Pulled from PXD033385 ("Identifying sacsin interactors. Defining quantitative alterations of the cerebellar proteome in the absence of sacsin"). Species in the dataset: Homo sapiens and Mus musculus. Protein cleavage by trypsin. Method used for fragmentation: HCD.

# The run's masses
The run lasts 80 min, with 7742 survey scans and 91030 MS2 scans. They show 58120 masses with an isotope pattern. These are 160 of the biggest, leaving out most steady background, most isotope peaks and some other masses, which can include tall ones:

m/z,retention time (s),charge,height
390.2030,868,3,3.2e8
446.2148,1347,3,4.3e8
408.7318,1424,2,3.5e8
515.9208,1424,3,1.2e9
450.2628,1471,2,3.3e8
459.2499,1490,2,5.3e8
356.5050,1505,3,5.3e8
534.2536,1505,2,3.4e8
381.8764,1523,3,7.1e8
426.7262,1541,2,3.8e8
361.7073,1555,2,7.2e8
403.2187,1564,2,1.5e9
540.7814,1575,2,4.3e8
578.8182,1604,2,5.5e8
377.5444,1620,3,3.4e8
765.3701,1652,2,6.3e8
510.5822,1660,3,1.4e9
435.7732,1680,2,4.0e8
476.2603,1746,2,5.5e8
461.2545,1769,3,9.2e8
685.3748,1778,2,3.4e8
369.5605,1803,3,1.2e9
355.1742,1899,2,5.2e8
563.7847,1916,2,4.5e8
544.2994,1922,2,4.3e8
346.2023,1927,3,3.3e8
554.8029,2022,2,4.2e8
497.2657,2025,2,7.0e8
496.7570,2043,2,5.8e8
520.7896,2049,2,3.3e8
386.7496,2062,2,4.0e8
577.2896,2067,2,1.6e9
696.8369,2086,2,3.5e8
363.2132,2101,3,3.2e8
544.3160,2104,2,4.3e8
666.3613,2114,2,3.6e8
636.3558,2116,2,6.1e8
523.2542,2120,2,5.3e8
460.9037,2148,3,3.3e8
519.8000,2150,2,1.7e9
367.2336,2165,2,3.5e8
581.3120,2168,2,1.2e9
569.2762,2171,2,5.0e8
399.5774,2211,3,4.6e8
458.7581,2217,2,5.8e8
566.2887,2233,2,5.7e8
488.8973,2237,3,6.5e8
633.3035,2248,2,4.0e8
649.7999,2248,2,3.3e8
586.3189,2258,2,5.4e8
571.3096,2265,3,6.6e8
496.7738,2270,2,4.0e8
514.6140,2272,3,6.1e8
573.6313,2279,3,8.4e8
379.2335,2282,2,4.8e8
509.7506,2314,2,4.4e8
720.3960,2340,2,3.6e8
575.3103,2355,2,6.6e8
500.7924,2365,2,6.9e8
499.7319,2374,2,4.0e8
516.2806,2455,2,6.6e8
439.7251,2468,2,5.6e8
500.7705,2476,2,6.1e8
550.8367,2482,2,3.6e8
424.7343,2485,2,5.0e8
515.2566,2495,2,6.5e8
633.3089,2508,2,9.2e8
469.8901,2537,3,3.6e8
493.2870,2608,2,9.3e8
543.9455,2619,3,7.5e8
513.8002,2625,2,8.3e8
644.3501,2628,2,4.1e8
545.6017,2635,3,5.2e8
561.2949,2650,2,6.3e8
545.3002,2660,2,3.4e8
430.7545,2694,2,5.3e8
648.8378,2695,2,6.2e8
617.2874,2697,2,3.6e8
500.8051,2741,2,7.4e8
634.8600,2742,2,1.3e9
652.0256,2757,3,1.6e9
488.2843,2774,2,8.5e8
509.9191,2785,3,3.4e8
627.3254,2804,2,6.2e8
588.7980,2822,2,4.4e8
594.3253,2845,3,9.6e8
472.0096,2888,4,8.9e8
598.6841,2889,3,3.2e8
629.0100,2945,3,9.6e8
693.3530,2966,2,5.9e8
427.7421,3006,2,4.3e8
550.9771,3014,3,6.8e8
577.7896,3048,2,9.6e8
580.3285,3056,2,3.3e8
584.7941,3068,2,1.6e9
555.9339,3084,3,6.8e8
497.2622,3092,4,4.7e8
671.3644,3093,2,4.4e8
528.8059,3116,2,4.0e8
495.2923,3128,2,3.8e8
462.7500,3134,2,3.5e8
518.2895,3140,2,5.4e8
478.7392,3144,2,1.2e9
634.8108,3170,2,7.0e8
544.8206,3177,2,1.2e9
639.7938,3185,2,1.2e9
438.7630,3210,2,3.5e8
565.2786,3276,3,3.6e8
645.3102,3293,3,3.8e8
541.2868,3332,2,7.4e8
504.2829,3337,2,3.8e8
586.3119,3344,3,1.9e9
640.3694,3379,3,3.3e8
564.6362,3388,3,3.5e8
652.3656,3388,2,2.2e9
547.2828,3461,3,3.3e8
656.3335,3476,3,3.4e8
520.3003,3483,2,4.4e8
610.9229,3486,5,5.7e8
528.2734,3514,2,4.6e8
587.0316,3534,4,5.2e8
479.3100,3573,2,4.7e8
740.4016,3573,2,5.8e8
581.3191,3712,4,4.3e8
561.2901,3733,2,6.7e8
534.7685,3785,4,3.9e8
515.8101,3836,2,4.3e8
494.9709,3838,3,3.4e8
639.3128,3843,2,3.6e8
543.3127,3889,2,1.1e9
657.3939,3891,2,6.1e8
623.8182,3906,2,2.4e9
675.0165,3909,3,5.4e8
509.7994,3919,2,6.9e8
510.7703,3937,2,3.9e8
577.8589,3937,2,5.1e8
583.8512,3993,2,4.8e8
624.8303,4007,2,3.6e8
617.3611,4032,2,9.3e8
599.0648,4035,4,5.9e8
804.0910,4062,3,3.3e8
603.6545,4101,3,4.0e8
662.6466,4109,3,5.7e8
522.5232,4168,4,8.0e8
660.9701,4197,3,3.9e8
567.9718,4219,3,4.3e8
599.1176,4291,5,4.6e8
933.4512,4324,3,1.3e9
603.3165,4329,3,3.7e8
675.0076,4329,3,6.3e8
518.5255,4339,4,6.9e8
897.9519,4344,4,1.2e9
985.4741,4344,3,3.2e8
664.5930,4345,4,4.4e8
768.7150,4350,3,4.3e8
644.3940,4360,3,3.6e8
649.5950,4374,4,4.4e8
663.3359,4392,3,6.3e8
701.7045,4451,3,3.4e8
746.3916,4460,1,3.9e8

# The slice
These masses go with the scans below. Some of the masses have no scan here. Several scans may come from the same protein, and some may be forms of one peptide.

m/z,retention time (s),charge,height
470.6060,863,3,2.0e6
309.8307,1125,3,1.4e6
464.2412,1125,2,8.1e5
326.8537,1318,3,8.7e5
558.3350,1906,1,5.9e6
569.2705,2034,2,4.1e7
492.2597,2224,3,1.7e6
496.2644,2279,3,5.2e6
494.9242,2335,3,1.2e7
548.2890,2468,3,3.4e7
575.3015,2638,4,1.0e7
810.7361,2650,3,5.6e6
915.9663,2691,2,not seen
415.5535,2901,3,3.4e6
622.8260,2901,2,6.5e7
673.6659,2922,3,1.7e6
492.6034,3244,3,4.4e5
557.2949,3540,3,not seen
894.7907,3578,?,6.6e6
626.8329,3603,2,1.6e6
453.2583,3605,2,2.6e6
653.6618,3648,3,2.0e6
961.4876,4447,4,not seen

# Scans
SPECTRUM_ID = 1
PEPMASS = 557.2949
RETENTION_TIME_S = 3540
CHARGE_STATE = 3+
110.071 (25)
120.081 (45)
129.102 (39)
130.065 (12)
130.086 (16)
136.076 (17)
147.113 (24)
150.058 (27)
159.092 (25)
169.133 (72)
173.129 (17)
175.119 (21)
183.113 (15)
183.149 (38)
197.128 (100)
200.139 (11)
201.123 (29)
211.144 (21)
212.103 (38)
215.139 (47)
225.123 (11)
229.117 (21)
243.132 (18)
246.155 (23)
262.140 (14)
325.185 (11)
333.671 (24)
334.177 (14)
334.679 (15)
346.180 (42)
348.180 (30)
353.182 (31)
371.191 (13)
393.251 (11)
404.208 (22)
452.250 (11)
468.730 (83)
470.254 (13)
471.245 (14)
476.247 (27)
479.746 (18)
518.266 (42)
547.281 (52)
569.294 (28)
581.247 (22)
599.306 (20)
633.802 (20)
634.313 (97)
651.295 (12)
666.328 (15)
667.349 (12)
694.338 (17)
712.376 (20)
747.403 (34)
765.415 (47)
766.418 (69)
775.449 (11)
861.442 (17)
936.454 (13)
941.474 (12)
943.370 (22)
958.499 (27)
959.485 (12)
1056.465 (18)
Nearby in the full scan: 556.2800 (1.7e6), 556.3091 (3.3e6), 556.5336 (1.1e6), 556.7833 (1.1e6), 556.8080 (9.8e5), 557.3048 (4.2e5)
Match: EIQVELPNLSATEAR
Match confidence: confident
From: Ethanolamine-phosphate phospho-lyase (Etnppl, Q8BWU8)
Peak annotations: 175.12 (y1), 215.14 (a2), 225.12 (b2-18), 243.13 (b2), 246.16 (y2), 325.19 (int. LPN), 353.18 (b3-18), 371.19 (b3), 452.25 (b4-18), 470.25 (b4), 471.25 (y9-17^2), 476.25 (y4), 479.75 (y9^2), 547.28 (y5), 599.31 (b5), 634.31 (y6), 712.38 (b6), 747.40 (y7), 861.44 (y8), 941.47 (y9-17), 958.50 (y9)

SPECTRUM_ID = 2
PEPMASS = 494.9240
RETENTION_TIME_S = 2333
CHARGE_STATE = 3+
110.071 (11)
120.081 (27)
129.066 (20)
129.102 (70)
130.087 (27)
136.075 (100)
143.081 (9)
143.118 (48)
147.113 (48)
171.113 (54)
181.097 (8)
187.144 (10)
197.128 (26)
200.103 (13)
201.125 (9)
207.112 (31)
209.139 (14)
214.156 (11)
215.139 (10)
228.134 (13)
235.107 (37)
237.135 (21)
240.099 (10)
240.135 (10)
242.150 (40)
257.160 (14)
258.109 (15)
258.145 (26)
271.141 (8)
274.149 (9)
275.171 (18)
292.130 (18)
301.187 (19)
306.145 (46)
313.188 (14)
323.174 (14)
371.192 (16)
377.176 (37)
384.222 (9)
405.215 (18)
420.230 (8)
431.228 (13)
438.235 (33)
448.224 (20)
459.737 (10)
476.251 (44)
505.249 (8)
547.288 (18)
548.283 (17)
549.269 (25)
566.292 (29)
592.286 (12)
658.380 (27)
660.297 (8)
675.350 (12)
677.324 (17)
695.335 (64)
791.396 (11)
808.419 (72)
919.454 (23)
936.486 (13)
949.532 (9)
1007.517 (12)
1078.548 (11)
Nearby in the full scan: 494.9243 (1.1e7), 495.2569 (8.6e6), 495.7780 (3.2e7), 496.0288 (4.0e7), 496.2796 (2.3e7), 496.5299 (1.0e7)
Match: VAAYAAQLEQYQK
Match confidence: confident
From: Beta-soluble NSF attachment protein (Napb, P28663)
Peak annotations: 129.10 (y1-18), 130.09 (y1-17), 136.08 (immonium Y), 143.08 (int. AA), 143.12 (a2), 147.11 (y1), 171.11 (b2), 200.10 (int. AQ), 207.11 (int. AY-28), 214.16 (a3), 235.11 (int. AY), 240.10 (int. EQ-18), 242.15 (b3), 257.16 (y2-18), 258.11 (int. EQ), 258.15 (y2-17), 271.14 (int. AAQ), 275.17 (y2), 292.13 (int. QY), 306.15 (int. AAY), 313.19 (int. AQL), 371.19 (int. QLE), 384.22 (int. AAQL), 405.22 (b4), 438.24 (y3), 459.74 (y7-18^2), 476.25 (b5), 547.29 (b6), 548.28 (y4-18), 549.27 (y4-17), 566.29 (y4), 675.35 (b7), 677.32 (y5-18), 695.34 (y5), 791.40 (y6-17), 808.42 (y6), 919.45 (y7-17), 936.49 (y7), 1007.52 (y8), 1078.55 (y9)
Further peaks fit a co-eluting peptide: HVPGGGSVQIVYKPVDLSK, 4+, precursor 495.78. Ions: 237.14 (b2), 505.25 (b6), 592.29 (b7), 658.38 (y6), 949.53 (y8)

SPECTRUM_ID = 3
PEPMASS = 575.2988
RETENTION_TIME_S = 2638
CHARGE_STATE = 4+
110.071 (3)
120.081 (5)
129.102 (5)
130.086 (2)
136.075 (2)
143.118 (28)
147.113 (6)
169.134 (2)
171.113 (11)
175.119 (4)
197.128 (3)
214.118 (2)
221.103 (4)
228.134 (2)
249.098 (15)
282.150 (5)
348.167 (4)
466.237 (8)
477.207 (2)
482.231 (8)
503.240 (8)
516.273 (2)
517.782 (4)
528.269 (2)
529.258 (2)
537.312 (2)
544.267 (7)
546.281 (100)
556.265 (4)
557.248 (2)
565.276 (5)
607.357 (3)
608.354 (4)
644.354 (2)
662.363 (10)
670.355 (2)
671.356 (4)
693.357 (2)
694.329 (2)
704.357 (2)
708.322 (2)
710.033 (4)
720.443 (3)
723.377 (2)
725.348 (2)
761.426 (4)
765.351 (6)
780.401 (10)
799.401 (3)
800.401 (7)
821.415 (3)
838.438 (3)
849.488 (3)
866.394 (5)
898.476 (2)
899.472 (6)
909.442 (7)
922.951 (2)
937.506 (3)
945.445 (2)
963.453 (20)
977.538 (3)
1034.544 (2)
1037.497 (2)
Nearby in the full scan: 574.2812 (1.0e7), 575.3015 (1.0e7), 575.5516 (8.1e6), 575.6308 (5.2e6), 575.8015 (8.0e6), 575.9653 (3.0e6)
Match: AVGLISHVLEQNQEGDAAYRK
Match confidence: confident
From: Methylglutaconyl-CoA hydratase, mitochondrial (Auh, Q9JLZ3)
Peak annotations: 110.07 (immonium H), 129.10 (y1-18), 130.09 (y1-17), 136.08 (immonium Y), 143.12 (a2), 147.11 (y1), 171.11 (b2), 228.13 (b3), 537.31 (y4), 608.35 (y5), 710.03 (y19^3), 723.38 (y6), 780.40 (y7), 909.44 (y8), 922.95 (y16^2), 1037.50 (y9)

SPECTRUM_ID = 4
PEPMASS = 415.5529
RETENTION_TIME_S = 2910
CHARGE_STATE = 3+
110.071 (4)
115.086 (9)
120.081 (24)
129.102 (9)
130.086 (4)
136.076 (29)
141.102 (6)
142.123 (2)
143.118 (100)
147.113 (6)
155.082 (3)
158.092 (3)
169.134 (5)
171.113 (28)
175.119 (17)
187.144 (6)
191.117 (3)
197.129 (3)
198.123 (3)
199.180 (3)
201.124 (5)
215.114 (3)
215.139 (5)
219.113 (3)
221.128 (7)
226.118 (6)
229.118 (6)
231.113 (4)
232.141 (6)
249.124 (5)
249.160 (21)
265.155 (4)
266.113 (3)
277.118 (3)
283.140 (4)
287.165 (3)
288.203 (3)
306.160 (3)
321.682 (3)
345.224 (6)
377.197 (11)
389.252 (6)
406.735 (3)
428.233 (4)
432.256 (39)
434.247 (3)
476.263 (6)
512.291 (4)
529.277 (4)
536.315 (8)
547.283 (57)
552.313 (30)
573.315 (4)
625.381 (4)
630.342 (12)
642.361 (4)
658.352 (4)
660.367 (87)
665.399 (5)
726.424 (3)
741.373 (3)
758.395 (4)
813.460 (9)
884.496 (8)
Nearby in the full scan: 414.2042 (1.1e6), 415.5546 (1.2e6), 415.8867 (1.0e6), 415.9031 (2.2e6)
Match: EFLPQGPVAMR
Match confidence: probable
From: Methylglutaconyl-CoA hydratase, mitochondrial (Auh, Q9JLZ3)
Peak annotations: 120.08 (immonium F), 158.09 (y1-17), 175.12 (y1), 249.12 (a2), 277.12 (b2), 287.17 (y5^2), 306.16 (y2), 377.20 (y3), 428.23 (y8^2), 476.26 (y4), 573.32 (y5), 630.34 (y6), 741.37 (y7-17), 758.40 (y7)
Further peaks fit a co-eluting peptide: LTFASTLSHLR, 3+, precursor 415.90. Ions: 215.14 (b2), 288.20 (y2), 512.29 (y4), 625.38 (y5), 726.42 (y6), 813.46 (y7), 884.50 (y8)

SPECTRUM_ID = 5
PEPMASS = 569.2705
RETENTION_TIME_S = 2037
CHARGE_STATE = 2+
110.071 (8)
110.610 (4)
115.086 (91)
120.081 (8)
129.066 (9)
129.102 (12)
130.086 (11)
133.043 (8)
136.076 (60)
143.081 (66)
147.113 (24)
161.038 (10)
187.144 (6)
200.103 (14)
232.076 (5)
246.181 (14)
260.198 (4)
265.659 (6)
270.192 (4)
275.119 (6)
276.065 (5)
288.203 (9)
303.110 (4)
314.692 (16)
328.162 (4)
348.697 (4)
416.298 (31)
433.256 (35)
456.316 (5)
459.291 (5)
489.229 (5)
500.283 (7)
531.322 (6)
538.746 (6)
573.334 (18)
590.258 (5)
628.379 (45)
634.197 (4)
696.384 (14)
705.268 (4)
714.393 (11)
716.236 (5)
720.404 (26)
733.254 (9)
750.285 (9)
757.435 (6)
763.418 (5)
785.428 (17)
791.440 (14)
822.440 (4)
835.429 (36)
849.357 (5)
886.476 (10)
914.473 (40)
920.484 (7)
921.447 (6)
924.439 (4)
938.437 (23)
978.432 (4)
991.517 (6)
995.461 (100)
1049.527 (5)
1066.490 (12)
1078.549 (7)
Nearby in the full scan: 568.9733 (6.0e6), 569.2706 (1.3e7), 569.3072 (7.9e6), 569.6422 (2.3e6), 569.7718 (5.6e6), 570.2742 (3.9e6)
Match: AAGCDFNNVVK
Match confidence: confident
From: 2-iminobutanoate/2-iminopropanoate deaminase (Rida, P52760)
Peak annotations: 115.09 (a2), 120.08 (immonium F), 129.07 (int. AG), 129.10 (y1-18), 130.09 (y1-17), 133.04 (int. GC-28), 143.08 (b2), 147.11 (y1), 161.04 (int. GC), 200.10 (b3), 232.08 (int. AGC), 246.18 (y2), 275.12 (a4), 276.07 (int. GCD), 303.11 (b4), 328.16 (int. NNV), 459.29 (y4), 489.23 (y9-18^2), 573.33 (y5), 720.40 (y6), 835.43 (y7), 938.44 (y8), 978.43 (y9-17), 995.46 (y9), 1066.49 (y10)

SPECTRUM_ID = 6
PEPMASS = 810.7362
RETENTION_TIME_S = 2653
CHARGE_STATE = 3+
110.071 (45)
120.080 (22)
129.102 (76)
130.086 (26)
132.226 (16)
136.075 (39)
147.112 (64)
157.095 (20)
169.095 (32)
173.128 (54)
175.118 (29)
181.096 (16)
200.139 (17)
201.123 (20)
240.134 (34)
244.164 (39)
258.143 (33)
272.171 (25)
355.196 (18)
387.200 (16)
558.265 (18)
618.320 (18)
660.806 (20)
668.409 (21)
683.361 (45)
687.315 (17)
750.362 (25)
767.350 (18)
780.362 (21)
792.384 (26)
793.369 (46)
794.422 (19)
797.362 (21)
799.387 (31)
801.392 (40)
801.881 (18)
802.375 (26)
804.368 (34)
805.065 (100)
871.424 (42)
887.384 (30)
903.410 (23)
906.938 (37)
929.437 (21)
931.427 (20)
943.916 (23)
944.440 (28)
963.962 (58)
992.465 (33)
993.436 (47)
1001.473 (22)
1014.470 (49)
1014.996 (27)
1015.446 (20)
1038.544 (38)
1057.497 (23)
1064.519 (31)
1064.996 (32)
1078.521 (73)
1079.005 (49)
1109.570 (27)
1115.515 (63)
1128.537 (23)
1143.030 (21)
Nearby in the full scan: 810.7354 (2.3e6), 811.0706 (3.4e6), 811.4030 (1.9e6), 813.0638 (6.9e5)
Match: RLC[Carbamidomethyl]QENQWLRDELANTQQK
Match confidence: confident
From: Kinesin light chain 1 (Klc1, O88447)
Peak annotations: 129.10 (y1-18), 130.09 (y1-17), 147.11 (y1), 258.14 (y2-17), 558.27 (b8^2), 618.32 (y5), 687.32 (b5), 750.36 (b11^2), 805.07 (prec-17^3), 871.42 (b13^2), 906.94 (b14^2), 929.44 (b7), 963.96 (b15^2), 992.47 (y16-17^2), 1014.47 (b16^2), 1078.52 (b17^2), 1115.52 (b8), 1128.54 (y18-18^2)

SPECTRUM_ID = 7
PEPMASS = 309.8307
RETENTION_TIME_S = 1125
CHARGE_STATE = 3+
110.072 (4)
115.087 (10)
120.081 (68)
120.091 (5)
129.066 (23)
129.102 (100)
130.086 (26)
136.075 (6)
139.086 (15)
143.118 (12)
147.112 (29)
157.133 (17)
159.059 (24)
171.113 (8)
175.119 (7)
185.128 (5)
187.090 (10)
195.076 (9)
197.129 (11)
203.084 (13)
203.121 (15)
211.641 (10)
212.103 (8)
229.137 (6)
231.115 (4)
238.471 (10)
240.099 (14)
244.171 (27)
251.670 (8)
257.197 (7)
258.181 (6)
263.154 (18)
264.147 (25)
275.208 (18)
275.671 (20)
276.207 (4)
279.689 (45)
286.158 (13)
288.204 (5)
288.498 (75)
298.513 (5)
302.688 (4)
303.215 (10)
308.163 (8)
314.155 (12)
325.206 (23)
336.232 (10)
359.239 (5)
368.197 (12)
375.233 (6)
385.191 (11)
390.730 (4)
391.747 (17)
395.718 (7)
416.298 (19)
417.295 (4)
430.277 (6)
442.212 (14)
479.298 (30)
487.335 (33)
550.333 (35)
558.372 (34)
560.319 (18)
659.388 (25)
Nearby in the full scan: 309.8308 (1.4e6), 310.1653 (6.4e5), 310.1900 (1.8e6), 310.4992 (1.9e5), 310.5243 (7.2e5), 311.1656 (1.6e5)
Match: M[Oxidation]MVAGFKK
Match confidence: probable
Next best: MM[Oxidation]VAGFKK (unlikely)
Positional isomers that this scan does not fully resolve.
From: Heterogeneous nuclear ribonucleoprotein U (Hnrnpu, Q8VEK3)
Peak annotations, assuming the first: 120.08 (immonium F), 129.10 (y1-18), 130.09 (y1-17), 147.11 (y1), 211.64 (y3^2), 257.20 (y2-18), 258.18 (y2-17), 275.21 (y2), 275.67 (y5^2), 288.50 (prec-64^3), 314.16 (b3-64), 325.21 (y6^2), 385.19 (b4-64), 390.73 (y7^2), 442.21 (b5-64), 479.30 (y4), 550.33 (y5)

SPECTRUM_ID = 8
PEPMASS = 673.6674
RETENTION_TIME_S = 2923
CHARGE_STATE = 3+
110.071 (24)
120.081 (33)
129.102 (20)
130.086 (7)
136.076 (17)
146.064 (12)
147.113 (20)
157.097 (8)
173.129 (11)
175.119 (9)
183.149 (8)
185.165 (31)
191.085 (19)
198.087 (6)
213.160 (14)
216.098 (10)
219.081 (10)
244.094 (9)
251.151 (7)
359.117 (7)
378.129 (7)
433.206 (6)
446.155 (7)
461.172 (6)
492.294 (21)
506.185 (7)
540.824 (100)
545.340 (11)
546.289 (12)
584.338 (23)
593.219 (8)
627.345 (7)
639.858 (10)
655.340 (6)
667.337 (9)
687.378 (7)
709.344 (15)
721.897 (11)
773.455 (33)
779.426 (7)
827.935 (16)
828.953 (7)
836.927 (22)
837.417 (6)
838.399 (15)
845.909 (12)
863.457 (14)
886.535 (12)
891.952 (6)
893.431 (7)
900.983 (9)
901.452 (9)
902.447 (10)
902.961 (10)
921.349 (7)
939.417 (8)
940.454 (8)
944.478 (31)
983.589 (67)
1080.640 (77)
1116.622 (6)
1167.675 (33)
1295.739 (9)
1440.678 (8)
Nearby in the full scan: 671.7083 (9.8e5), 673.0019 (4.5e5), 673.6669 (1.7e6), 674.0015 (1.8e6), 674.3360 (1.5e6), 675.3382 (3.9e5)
Match: MSQDDFQSPPIVELREK
Match confidence: confident
From: Engulfment and cell motility protein 2 (Elmo2, Q8BHL5)
Peak annotations: 120.08 (immonium F), 129.10 (y1-18), 130.09 (y1-17), 147.11 (y1), 185.17 (int. IV-28), 191.09 (a2), 198.09 (int. SQ-18), 213.16 (int. IV), 216.10 (int. SQ), 219.08 (b2), 244.09 (int. QD), 359.12 (int. QDD), 378.13 (int. DDF), 446.16 (int. SQDD), 492.29 (y8^2), 506.19 (int. QDDF), 540.82 (y9^2), 545.34 (y4), 584.34 (y10^2), 639.86 (y11-17^2), 721.90 (y12^2), 773.46 (y6), 779.43 (y13^2), 827.94 (y14-18^2), 836.93 (y14^2), 886.54 (y7), 891.95 (y15-18^2), 921.35 (b8-18), 944.48 (y16^2), 983.59 (y8), 1080.64 (y9), 1167.68 (y10), 1295.74 (y11)

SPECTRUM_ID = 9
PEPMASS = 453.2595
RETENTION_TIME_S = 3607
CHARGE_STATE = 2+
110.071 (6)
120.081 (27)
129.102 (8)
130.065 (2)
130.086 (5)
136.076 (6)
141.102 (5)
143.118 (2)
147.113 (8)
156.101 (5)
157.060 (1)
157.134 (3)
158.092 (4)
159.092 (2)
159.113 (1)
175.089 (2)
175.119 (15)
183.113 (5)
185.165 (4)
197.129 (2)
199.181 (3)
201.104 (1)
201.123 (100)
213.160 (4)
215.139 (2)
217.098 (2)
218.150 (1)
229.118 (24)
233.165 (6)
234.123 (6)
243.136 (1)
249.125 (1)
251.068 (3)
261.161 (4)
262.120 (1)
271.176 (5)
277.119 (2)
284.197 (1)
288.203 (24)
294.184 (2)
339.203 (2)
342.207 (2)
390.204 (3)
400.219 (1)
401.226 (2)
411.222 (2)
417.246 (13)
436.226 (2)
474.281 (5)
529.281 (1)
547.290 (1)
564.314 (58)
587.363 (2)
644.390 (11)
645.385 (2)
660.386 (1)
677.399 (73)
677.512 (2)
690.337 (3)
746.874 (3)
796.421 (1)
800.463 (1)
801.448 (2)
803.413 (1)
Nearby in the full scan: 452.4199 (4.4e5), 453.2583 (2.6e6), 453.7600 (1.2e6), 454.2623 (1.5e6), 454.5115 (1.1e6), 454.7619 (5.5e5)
Match: DIIFELR
Match confidence: likely
Next best: DLLFEIR (unlikely)
Leucine and isoleucine cannot be told apart here.
From: Engulfment and cell motility protein 2 (Elmo2, Q8BHL5) (or a close relative)
Peak annotations, assuming the first: 120.08 (immonium F), 158.09 (y1-17), 175.12 (y1), 201.12 (a2), 215.14 (int. EL-28), 229.12 (b2), 233.17 (int. IF-28), 243.14 (int. EL), 249.13 (int. FE-28), 261.16 (int. IF), 271.18 (y2-17), 277.12 (int. FE), 288.20 (y2), 339.20 (y5^2), 390.20 (int. IFE), 400.22 (y3-17), 417.25 (y3), 547.29 (y4-17), 564.31 (y4), 677.40 (y5)

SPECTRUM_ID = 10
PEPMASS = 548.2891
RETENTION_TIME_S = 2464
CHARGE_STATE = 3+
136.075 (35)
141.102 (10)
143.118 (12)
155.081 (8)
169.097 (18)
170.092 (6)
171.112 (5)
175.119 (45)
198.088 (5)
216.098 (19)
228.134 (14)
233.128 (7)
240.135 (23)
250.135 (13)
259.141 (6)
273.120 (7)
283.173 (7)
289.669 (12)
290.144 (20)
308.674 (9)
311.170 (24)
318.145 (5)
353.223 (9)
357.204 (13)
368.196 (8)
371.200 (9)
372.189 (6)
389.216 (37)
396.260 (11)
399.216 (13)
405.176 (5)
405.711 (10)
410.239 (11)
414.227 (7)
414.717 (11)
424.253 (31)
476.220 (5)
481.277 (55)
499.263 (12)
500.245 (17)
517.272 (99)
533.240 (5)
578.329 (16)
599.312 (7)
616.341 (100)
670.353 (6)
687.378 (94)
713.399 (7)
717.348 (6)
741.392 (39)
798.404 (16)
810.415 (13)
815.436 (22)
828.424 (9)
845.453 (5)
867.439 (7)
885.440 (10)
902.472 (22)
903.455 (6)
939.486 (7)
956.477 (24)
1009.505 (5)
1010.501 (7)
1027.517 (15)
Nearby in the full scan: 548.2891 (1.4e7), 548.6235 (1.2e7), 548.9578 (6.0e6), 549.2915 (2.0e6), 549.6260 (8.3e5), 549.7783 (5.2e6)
Match: APAAIGPYSQAVQVDR
Match confidence: probable
Next best: PAAAIGPYSQAVQVDR (unlikely)
The order of two neighbouring residues is in doubt.
From: 2-iminobutanoate/2-iminopropanoate deaminase (Rida, P52760)
Peak annotations, assuming the first: 136.08 (immonium Y), 141.10 (a2), 143.12 (int. IG-28), 155.08 (int. GP), 169.10 (b2), 171.11 (int. IG), 175.12 (y1), 198.09 (int. SQ-18), 216.10 (int. SQ), 228.13 (int. VQ), 240.14 (b3), 250.14 (y4-18^2), 259.14 (y4^2), 273.12 (y2-17), 290.14 (y2), 308.67 (y5^2), 311.17 (b4), 318.15 (int. GPY), 371.20 (y3-18), 372.19 (y3-17), 389.22 (y3), 396.26 (a5), 399.22 (y7-18^2), 405.18 (int. GPYS), 410.24 (int. PAAIG), 424.25 (b5), 481.28 (b6), 499.26 (y4-18), 500.25 (y4-17), 517.27 (y4), 578.33 (b7), 599.31 (y5-17), 616.34 (y5), 670.35 (y6-17), 687.38 (y6), 713.40 (a8), 741.39 (b8), 798.40 (y7-17), 810.42 (b9-18), 815.44 (y7), 828.42 (b9), 885.44 (y8-17), 902.47 (y8), 956.48 (b10), 1009.51 (b11-18), 1010.50 (b11-17), 1027.52 (b11)

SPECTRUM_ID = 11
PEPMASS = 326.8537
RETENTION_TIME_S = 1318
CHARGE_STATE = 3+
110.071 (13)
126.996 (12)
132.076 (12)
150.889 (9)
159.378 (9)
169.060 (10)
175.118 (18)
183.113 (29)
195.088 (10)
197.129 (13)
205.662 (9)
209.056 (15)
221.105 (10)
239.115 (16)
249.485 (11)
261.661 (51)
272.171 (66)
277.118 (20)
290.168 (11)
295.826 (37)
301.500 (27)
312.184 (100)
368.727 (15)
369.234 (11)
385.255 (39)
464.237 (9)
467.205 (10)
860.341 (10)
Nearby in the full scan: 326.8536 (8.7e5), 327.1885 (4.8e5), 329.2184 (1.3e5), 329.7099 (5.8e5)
Match: NQLTHLPR
Match confidence: confident
From: E3 ubiquitin-protein ligase LRSAM1 (Lrsam1, Q80ZI6) (or a close relative)
Peak annotations: 110.07 (immonium H), 175.12 (y1), 239.12 (int. TH), 261.66 (y4^2), 272.17 (y2), 312.18 (y5^2), 368.73 (y6^2), 385.26 (y3)

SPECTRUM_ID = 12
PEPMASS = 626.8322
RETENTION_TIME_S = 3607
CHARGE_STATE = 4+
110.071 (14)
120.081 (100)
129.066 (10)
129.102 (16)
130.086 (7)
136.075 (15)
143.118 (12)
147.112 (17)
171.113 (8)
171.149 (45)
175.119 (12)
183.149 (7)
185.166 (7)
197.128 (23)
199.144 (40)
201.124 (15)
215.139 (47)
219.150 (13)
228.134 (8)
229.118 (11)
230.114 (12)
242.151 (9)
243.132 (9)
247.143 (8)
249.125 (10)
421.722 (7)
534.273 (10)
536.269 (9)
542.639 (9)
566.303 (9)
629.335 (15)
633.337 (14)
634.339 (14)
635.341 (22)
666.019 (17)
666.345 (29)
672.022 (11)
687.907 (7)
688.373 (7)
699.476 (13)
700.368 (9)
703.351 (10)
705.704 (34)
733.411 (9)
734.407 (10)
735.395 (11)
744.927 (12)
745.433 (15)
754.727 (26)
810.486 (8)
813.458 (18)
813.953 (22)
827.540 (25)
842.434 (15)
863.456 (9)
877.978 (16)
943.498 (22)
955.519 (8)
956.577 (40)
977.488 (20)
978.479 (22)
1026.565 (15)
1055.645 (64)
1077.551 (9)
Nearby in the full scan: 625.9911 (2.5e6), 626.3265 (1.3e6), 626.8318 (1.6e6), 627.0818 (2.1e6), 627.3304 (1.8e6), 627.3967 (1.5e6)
Match: EIFTQMEHNFMNRPVTLLRK
Match confidence: probable
From: unspecific monooxygenase (Cyp2j9, Q9CRQ9)
Peak annotations: 110.07 (immonium H), 120.08 (immonium F), 129.10 (y1-18), 130.09 (y1-17), 147.11 (y1), 215.14 (a2), 243.13 (b2), 542.64 (y13^3), 629.34 (y15^3), 672.02 (y16^3), 687.91 (y11^2), 705.70 (y17^3), 744.93 (y12^2), 745.43 (y12^2 M+1), 754.73 (y18^3), 813.46 (y13^2), 813.95 (y13^2 M+1), 877.98 (y14^2), 943.50 (y15^2)

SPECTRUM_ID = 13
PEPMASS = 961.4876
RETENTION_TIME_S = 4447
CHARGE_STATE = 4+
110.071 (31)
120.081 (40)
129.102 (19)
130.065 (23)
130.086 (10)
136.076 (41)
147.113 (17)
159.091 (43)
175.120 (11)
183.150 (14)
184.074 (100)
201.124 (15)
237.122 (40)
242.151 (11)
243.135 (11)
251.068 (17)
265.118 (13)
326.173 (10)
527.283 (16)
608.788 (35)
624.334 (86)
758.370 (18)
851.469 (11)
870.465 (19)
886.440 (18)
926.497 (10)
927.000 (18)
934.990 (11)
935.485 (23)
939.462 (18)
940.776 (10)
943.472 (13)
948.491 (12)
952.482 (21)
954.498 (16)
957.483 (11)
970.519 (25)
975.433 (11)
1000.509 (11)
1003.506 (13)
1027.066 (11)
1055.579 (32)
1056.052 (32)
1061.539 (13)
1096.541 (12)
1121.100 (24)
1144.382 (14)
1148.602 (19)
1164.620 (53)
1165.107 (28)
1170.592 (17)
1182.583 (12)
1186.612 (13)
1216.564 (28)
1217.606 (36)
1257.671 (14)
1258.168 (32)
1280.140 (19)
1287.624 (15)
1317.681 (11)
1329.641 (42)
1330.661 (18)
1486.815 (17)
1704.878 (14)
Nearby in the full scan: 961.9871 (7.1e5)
Match: LQGTHYSVQSDIWSMGLSLVEMAVGRYPIPPPDAK
Match confidence: probable
From: Dual specificity mitogen-activated protein kinase kinase 1 (Map2k1, P31938)
Peak annotations: 110.07 (immonium H), 129.10 (y1-18), 130.09 (y1-17), 136.08 (immonium Y), 147.11 (y1), 159.09 (immonium W), 201.12 (y2-17), 242.15 (b2), 527.28 (y5), 608.79 (b11^2), 624.33 (y6), 758.37 (b13^2), 870.47 (y16^2), 886.44 (b8), 927.00 (y17^2), 970.52 (y18^2), 1027.07 (y19^2), 1055.58 (y20^2), 1121.10 (y21^2), 1164.62 (y22^2), 1216.56 (b11), 1257.67 (y23^2), 1258.17 (y23^2 M+1), 1329.64 (b12)

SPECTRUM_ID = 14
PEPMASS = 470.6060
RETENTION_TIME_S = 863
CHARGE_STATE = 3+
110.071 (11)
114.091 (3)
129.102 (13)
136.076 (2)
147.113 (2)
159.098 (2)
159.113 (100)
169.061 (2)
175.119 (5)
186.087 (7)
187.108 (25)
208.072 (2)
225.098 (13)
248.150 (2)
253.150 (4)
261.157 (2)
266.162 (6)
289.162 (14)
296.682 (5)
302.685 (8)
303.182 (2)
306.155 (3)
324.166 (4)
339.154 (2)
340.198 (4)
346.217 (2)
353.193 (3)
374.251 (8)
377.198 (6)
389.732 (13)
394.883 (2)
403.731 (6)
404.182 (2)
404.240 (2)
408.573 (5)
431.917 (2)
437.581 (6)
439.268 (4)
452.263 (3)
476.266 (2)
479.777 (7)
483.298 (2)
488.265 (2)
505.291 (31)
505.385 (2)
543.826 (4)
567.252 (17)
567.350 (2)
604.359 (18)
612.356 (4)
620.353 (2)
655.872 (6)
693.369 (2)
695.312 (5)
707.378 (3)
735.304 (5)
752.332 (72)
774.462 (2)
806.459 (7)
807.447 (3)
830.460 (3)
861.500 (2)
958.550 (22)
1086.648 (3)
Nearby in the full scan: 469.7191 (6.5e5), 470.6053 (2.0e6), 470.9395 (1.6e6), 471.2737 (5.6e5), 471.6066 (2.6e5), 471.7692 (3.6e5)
Match: VSHKPSGLVMARK
Match confidence: confident
From: Dual specificity mitogen-activated protein kinase kinase 1 (Map2k1, P31938)
Peak annotations: 110.07 (immonium H), 129.10 (y1-18), 147.11 (y1), 159.11 (a2), 187.11 (b2), 225.10 (int. SH), 253.15 (y4^2), 266.16 (int. HK), 302.69 (y5^2), 306.16 (b3-18), 324.17 (b3), 353.19 (int. SHK), 374.25 (y3), 403.73 (b8^2), 408.57 (y11^3), 437.58 (y12^3), 452.26 (b4), 479.78 (y9^2), 488.27 (y4-17), 505.29 (y4), 543.83 (y10^2), 604.36 (y5), 612.36 (y11^2), 655.87 (y12^2), 693.37 (b7), 774.46 (y7), 806.46 (b8), 861.50 (y8), 958.55 (y9), 1086.65 (y10)

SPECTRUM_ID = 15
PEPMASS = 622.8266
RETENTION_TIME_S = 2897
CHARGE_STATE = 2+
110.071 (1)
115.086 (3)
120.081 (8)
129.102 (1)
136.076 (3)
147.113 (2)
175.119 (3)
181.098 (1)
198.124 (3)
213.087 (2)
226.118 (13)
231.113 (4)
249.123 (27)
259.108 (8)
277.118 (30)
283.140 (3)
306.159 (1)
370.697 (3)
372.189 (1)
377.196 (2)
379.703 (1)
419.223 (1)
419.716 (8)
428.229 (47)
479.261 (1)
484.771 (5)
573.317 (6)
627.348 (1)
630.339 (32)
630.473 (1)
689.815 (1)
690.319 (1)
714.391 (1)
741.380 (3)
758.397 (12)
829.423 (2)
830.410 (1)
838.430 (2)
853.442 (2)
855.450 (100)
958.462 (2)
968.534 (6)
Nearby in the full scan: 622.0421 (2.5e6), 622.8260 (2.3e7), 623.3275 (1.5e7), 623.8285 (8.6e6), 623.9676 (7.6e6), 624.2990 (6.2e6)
Same neutral mass as scan 4, at another charge and at about the same time. Shared peaks include that scan's b2, y1, y2, y3, y5, y6, y7 and y8^2.
Match: EFLPQGPVAMR
Match confidence: confident
From: Methylglutaconyl-CoA hydratase, mitochondrial (Auh, Q9JLZ3)
Peak annotations: 120.08 (immonium F), 175.12 (y1), 198.12 (int. PQ-28), 226.12 (int. PQ), 249.12 (a2), 259.11 (b2-18), 277.12 (b2), 283.14 (int. PQG), 306.16 (y2), 372.19 (b3-18), 377.20 (y3), 379.70 (y7^2), 419.72 (y8-17^2), 428.23 (y8^2), 479.26 (int. PQGPV), 484.77 (y9^2), 573.32 (y5), 630.34 (y6), 758.40 (y7), 838.43 (y8-17), 855.45 (y8), 968.53 (y9)

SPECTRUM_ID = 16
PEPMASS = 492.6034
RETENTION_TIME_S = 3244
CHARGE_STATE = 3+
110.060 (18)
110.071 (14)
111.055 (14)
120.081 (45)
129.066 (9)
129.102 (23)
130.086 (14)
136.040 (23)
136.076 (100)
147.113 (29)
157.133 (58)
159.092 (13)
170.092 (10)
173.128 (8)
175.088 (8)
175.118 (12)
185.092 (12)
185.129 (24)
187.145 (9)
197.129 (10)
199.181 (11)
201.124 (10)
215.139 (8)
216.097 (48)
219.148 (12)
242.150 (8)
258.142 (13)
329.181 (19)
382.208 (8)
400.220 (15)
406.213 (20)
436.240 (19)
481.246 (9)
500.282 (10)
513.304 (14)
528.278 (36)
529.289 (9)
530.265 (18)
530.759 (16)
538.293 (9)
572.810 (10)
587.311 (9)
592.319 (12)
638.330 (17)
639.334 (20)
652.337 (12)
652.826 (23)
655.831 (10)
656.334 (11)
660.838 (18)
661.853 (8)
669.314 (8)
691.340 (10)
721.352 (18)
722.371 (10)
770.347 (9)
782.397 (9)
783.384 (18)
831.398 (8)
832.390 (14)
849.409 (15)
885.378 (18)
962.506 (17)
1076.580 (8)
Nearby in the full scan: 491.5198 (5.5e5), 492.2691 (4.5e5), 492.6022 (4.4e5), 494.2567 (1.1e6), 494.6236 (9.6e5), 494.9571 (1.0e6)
Match: AISQILQESVMQK with an M+1 precursor
Match confidence: confident
From: E3 ubiquitin-protein ligase LRSAM1 (Lrsam1, Q80ZI6)
Peak annotations: 129.10 (y1-18), 130.09 (y1-17), 147.11 (y1), 157.13 (a2), 185.13 (b2), 258.14 (y2-17), 329.18 (int. ISQ), 382.21 (b4-18), 400.22 (b4), 406.21 (y3), 513.30 (b5), 529.29 (y9-18^2), 538.29 (y9^2), 592.32 (y5), 721.35 (y6), 831.40 (y7-18), 832.39 (y7-17), 849.41 (y7), 962.51 (y8)

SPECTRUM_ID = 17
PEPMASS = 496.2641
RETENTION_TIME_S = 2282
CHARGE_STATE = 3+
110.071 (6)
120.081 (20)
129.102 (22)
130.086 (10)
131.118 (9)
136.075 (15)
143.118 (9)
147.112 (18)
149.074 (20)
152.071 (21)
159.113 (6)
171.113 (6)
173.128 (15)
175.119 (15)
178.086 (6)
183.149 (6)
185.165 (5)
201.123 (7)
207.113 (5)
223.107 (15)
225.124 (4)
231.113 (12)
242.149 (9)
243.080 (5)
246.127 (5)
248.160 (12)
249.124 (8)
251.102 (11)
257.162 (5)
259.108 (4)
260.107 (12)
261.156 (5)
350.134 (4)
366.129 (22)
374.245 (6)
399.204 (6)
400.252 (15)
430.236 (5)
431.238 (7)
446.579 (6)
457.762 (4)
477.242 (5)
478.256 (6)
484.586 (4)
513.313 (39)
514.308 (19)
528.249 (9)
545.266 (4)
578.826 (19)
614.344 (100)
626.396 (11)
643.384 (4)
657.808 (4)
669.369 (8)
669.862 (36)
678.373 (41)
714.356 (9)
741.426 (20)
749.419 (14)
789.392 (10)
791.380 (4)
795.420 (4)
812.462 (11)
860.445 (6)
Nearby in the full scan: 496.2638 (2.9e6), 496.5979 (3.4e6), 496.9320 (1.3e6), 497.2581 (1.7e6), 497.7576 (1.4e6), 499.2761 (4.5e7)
Match: MQAEIDRVIGQAR
Match confidence: confident
From: unspecific monooxygenase (Cyp2j9, Q9CRQ9)
Peak annotations: 175.12 (y1), 243.08 (b2-17), 260.11 (b2), 400.25 (y7^2), 431.24 (y4), 457.76 (y8^2), 514.31 (y9^2), 578.83 (y10^2), 614.34 (y11^2), 643.38 (y6), 669.37 (y12-18^2), 669.86 (y12-17^2), 678.37 (y12^2)

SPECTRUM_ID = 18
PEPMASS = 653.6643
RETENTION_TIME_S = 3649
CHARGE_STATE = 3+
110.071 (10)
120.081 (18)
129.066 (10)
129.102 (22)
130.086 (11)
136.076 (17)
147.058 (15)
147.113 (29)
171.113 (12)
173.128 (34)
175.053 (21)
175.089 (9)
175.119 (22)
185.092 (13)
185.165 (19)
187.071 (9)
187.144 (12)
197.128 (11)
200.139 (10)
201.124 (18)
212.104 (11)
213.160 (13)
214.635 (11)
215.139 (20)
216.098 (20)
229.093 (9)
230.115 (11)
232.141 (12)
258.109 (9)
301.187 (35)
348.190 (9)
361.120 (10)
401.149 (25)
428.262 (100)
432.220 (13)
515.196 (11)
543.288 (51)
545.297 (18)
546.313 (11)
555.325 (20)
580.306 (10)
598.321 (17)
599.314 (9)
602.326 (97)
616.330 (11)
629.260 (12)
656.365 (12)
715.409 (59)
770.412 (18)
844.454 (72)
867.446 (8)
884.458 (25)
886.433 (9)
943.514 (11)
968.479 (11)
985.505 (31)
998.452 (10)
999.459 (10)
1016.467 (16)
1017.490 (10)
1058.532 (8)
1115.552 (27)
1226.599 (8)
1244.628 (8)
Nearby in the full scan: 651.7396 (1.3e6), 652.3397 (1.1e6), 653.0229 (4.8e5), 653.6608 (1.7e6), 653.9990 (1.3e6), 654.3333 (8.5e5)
Match: QTLATTPMGDVEIGLQER
Match confidence: confident
From: Regulating synaptic membrane exocytosis protein 4 (Rims4, P60191)
Peak annotations: 175.12 (y1), 212.10 (b2-18), 230.12 (b2), 401.15 (int. PMGD), 432.22 (y3), 545.30 (y4), 598.32 (b6-18), 599.31 (b6-17), 602.33 (y5), 616.33 (b6), 629.26 (int. PMGDVE), 715.41 (y6), 844.45 (y7), 943.51 (y8), 998.45 (b10-18), 999.46 (b10-17), 1016.47 (b10), 1058.53 (y9), 1115.55 (b11)

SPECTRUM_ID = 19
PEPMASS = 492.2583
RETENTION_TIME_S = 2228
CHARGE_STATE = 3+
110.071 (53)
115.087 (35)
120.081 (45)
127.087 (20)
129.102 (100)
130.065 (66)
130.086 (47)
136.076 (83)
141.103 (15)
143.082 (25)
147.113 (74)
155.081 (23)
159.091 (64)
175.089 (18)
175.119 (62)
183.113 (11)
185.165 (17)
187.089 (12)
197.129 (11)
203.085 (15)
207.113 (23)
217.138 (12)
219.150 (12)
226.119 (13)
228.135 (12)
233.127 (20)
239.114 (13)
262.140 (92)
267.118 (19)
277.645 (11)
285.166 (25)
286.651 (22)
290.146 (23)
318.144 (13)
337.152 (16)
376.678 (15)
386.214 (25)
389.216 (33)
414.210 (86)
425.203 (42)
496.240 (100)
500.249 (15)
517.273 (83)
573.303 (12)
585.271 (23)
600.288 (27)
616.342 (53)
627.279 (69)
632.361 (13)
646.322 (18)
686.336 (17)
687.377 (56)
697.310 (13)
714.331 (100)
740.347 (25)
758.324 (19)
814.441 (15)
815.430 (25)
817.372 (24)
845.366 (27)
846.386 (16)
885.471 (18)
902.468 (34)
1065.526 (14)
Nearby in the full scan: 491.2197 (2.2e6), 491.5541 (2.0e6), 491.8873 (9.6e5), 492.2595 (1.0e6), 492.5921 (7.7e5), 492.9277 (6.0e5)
Relative to scan 10, this peptide measures about 168.09 Da lighter. Shared peaks include scan 10's y1, y2, y3, y4, y5, y6, y7 and y8. Shifted by that mass: scan 10's b4 to 143.08 (b2 here), b8 to 573.30 (b6 here).
Match: AAIGPYSQAVQVDR
Match confidence: confident
From: 2-iminobutanoate/2-iminopropanoate deaminase (Rida, P52760)
Peak annotations: 115.09 (a2), 136.08 (immonium Y), 143.08 (b2), 175.12 (y1), 290.15 (y2), 318.14 (int. GPY), 389.22 (y3), 500.25 (y4-17), 517.27 (y4), 573.30 (b6), 616.34 (y5), 646.32 (int. PYSQAV), 687.38 (y6), 815.43 (y7), 902.47 (y8), 1065.53 (y9)

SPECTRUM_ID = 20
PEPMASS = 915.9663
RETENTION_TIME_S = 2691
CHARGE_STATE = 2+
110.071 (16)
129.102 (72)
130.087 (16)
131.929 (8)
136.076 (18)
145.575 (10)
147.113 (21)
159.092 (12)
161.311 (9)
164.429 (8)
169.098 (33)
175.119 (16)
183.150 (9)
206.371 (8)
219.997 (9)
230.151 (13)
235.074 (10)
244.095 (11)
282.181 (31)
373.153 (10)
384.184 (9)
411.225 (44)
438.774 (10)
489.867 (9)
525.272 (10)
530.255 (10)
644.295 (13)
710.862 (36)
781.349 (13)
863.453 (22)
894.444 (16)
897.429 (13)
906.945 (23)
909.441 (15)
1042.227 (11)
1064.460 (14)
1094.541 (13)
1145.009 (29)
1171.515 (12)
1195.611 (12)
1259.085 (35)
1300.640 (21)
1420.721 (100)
Match: PALEPQTTVIHNPDGNK
Match confidence: confident
From: Isoform 4 of Calcium/calmodulin-dependent protein kinase type II subunit delta (Camk2d, Q6PHZ2-5)
Peak annotations: 110.07 (immonium H), 129.10 (y1-18), 130.09 (y1-17), 147.11 (y1), 169.10 (b2), 282.18 (b3), 411.23 (b4), 530.26 (y5), 644.30 (y6), 710.86 (y13^2), 781.35 (y7), 894.44 (y8), 1094.54 (y10), 1195.61 (y11), 1420.72 (y13)

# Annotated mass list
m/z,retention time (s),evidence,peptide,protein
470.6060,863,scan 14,VSHKPSGLVMARK,Map2k1
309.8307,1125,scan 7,M[Oxidation]MVAGFKK (site uncertain),Hnrnpu
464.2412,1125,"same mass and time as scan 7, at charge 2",M[Oxidation]MVAGFKK (site uncertain),Hnrnpu
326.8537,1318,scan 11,NQLTHLPR,Lrsam1 (or a close relative)
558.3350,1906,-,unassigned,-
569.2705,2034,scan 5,AAGCDFNNVVK,Rida
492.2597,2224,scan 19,AAIGPYSQAVQVDR,Rida
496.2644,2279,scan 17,MQAEIDRVIGQAR,Cyp2j9
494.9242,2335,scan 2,VAAYAAQLEQYQK,Napb
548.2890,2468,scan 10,APAAIGPYSQAVQVDR,Rida
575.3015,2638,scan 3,AVGLISHVLEQNQEGDAAYRK,Auh
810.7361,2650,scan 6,RLC[Carbamidomethyl]QENQWLRDELANTQQK,Klc1
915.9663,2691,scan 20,PALEPQTTVIHNPDGNK,Camk2d
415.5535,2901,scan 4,EFLPQGPVAMR,Auh
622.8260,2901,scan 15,EFLPQGPVAMR,Auh
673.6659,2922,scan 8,MSQDDFQSPPIVELREK,Elmo2
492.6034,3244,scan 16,AISQILQESVMQK with an M+1 precursor,Lrsam1
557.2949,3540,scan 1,EIQVELPNLSATEAR,Etnppl
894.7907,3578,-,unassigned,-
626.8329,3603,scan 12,EIFTQMEHNFMNRPVTLLRK,Cyp2j9
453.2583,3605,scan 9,DIIFELR (I or L uncertain),Elmo2 (or a close relative)
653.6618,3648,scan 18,QTLATTPMGDVEIGLQER,Rims4
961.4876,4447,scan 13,LQGTHYSVQSDIWSMGLSLVEMAVGRYPIPPPDAK,Map2k1

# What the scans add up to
- Scans 3, 4 and 15: 2 peptides of Methylglutaconyl-CoA hydratase, mitochondrial (Auh, Q9JLZ3). These scans cover residues 225-245 and 252-262 of its 314 residues.
- Scans 5, 10 and 19: 3 peptides of 2-iminobutanoate/2-iminopropanoate deaminase (Rida, P52760). These scans cover residues 14-29 and 68-78 of its 135 residues.
- Scans 8 and 9: 2 peptides of Engulfment and cell motility protein 2 (Elmo2, Q8BHL5). These scans cover residues 326-332 and 528-544 of its 732 residues. 1 of the peptides could also come from a close relative.
- Scans 11 and 16: 2 peptides of E3 ubiquitin-protein ligase LRSAM1 (Lrsam1, Q80ZI6). These scans cover residues 114-121 and 442-454 of its 727 residues. 1 of the peptides could also come from a close relative.
- Scans 12 and 17: 2 peptides of unspecific monooxygenase (Cyp2j9, Q9CRQ9). These scans cover residues 126-145 and 364-376 of its 529 residues.
- Scans 13 and 14: 2 peptides of Dual specificity mitogen-activated protein kinase kinase 1 (Map2k1, P31938). These scans cover residues 85-97 and 235-269 of its 393 residues.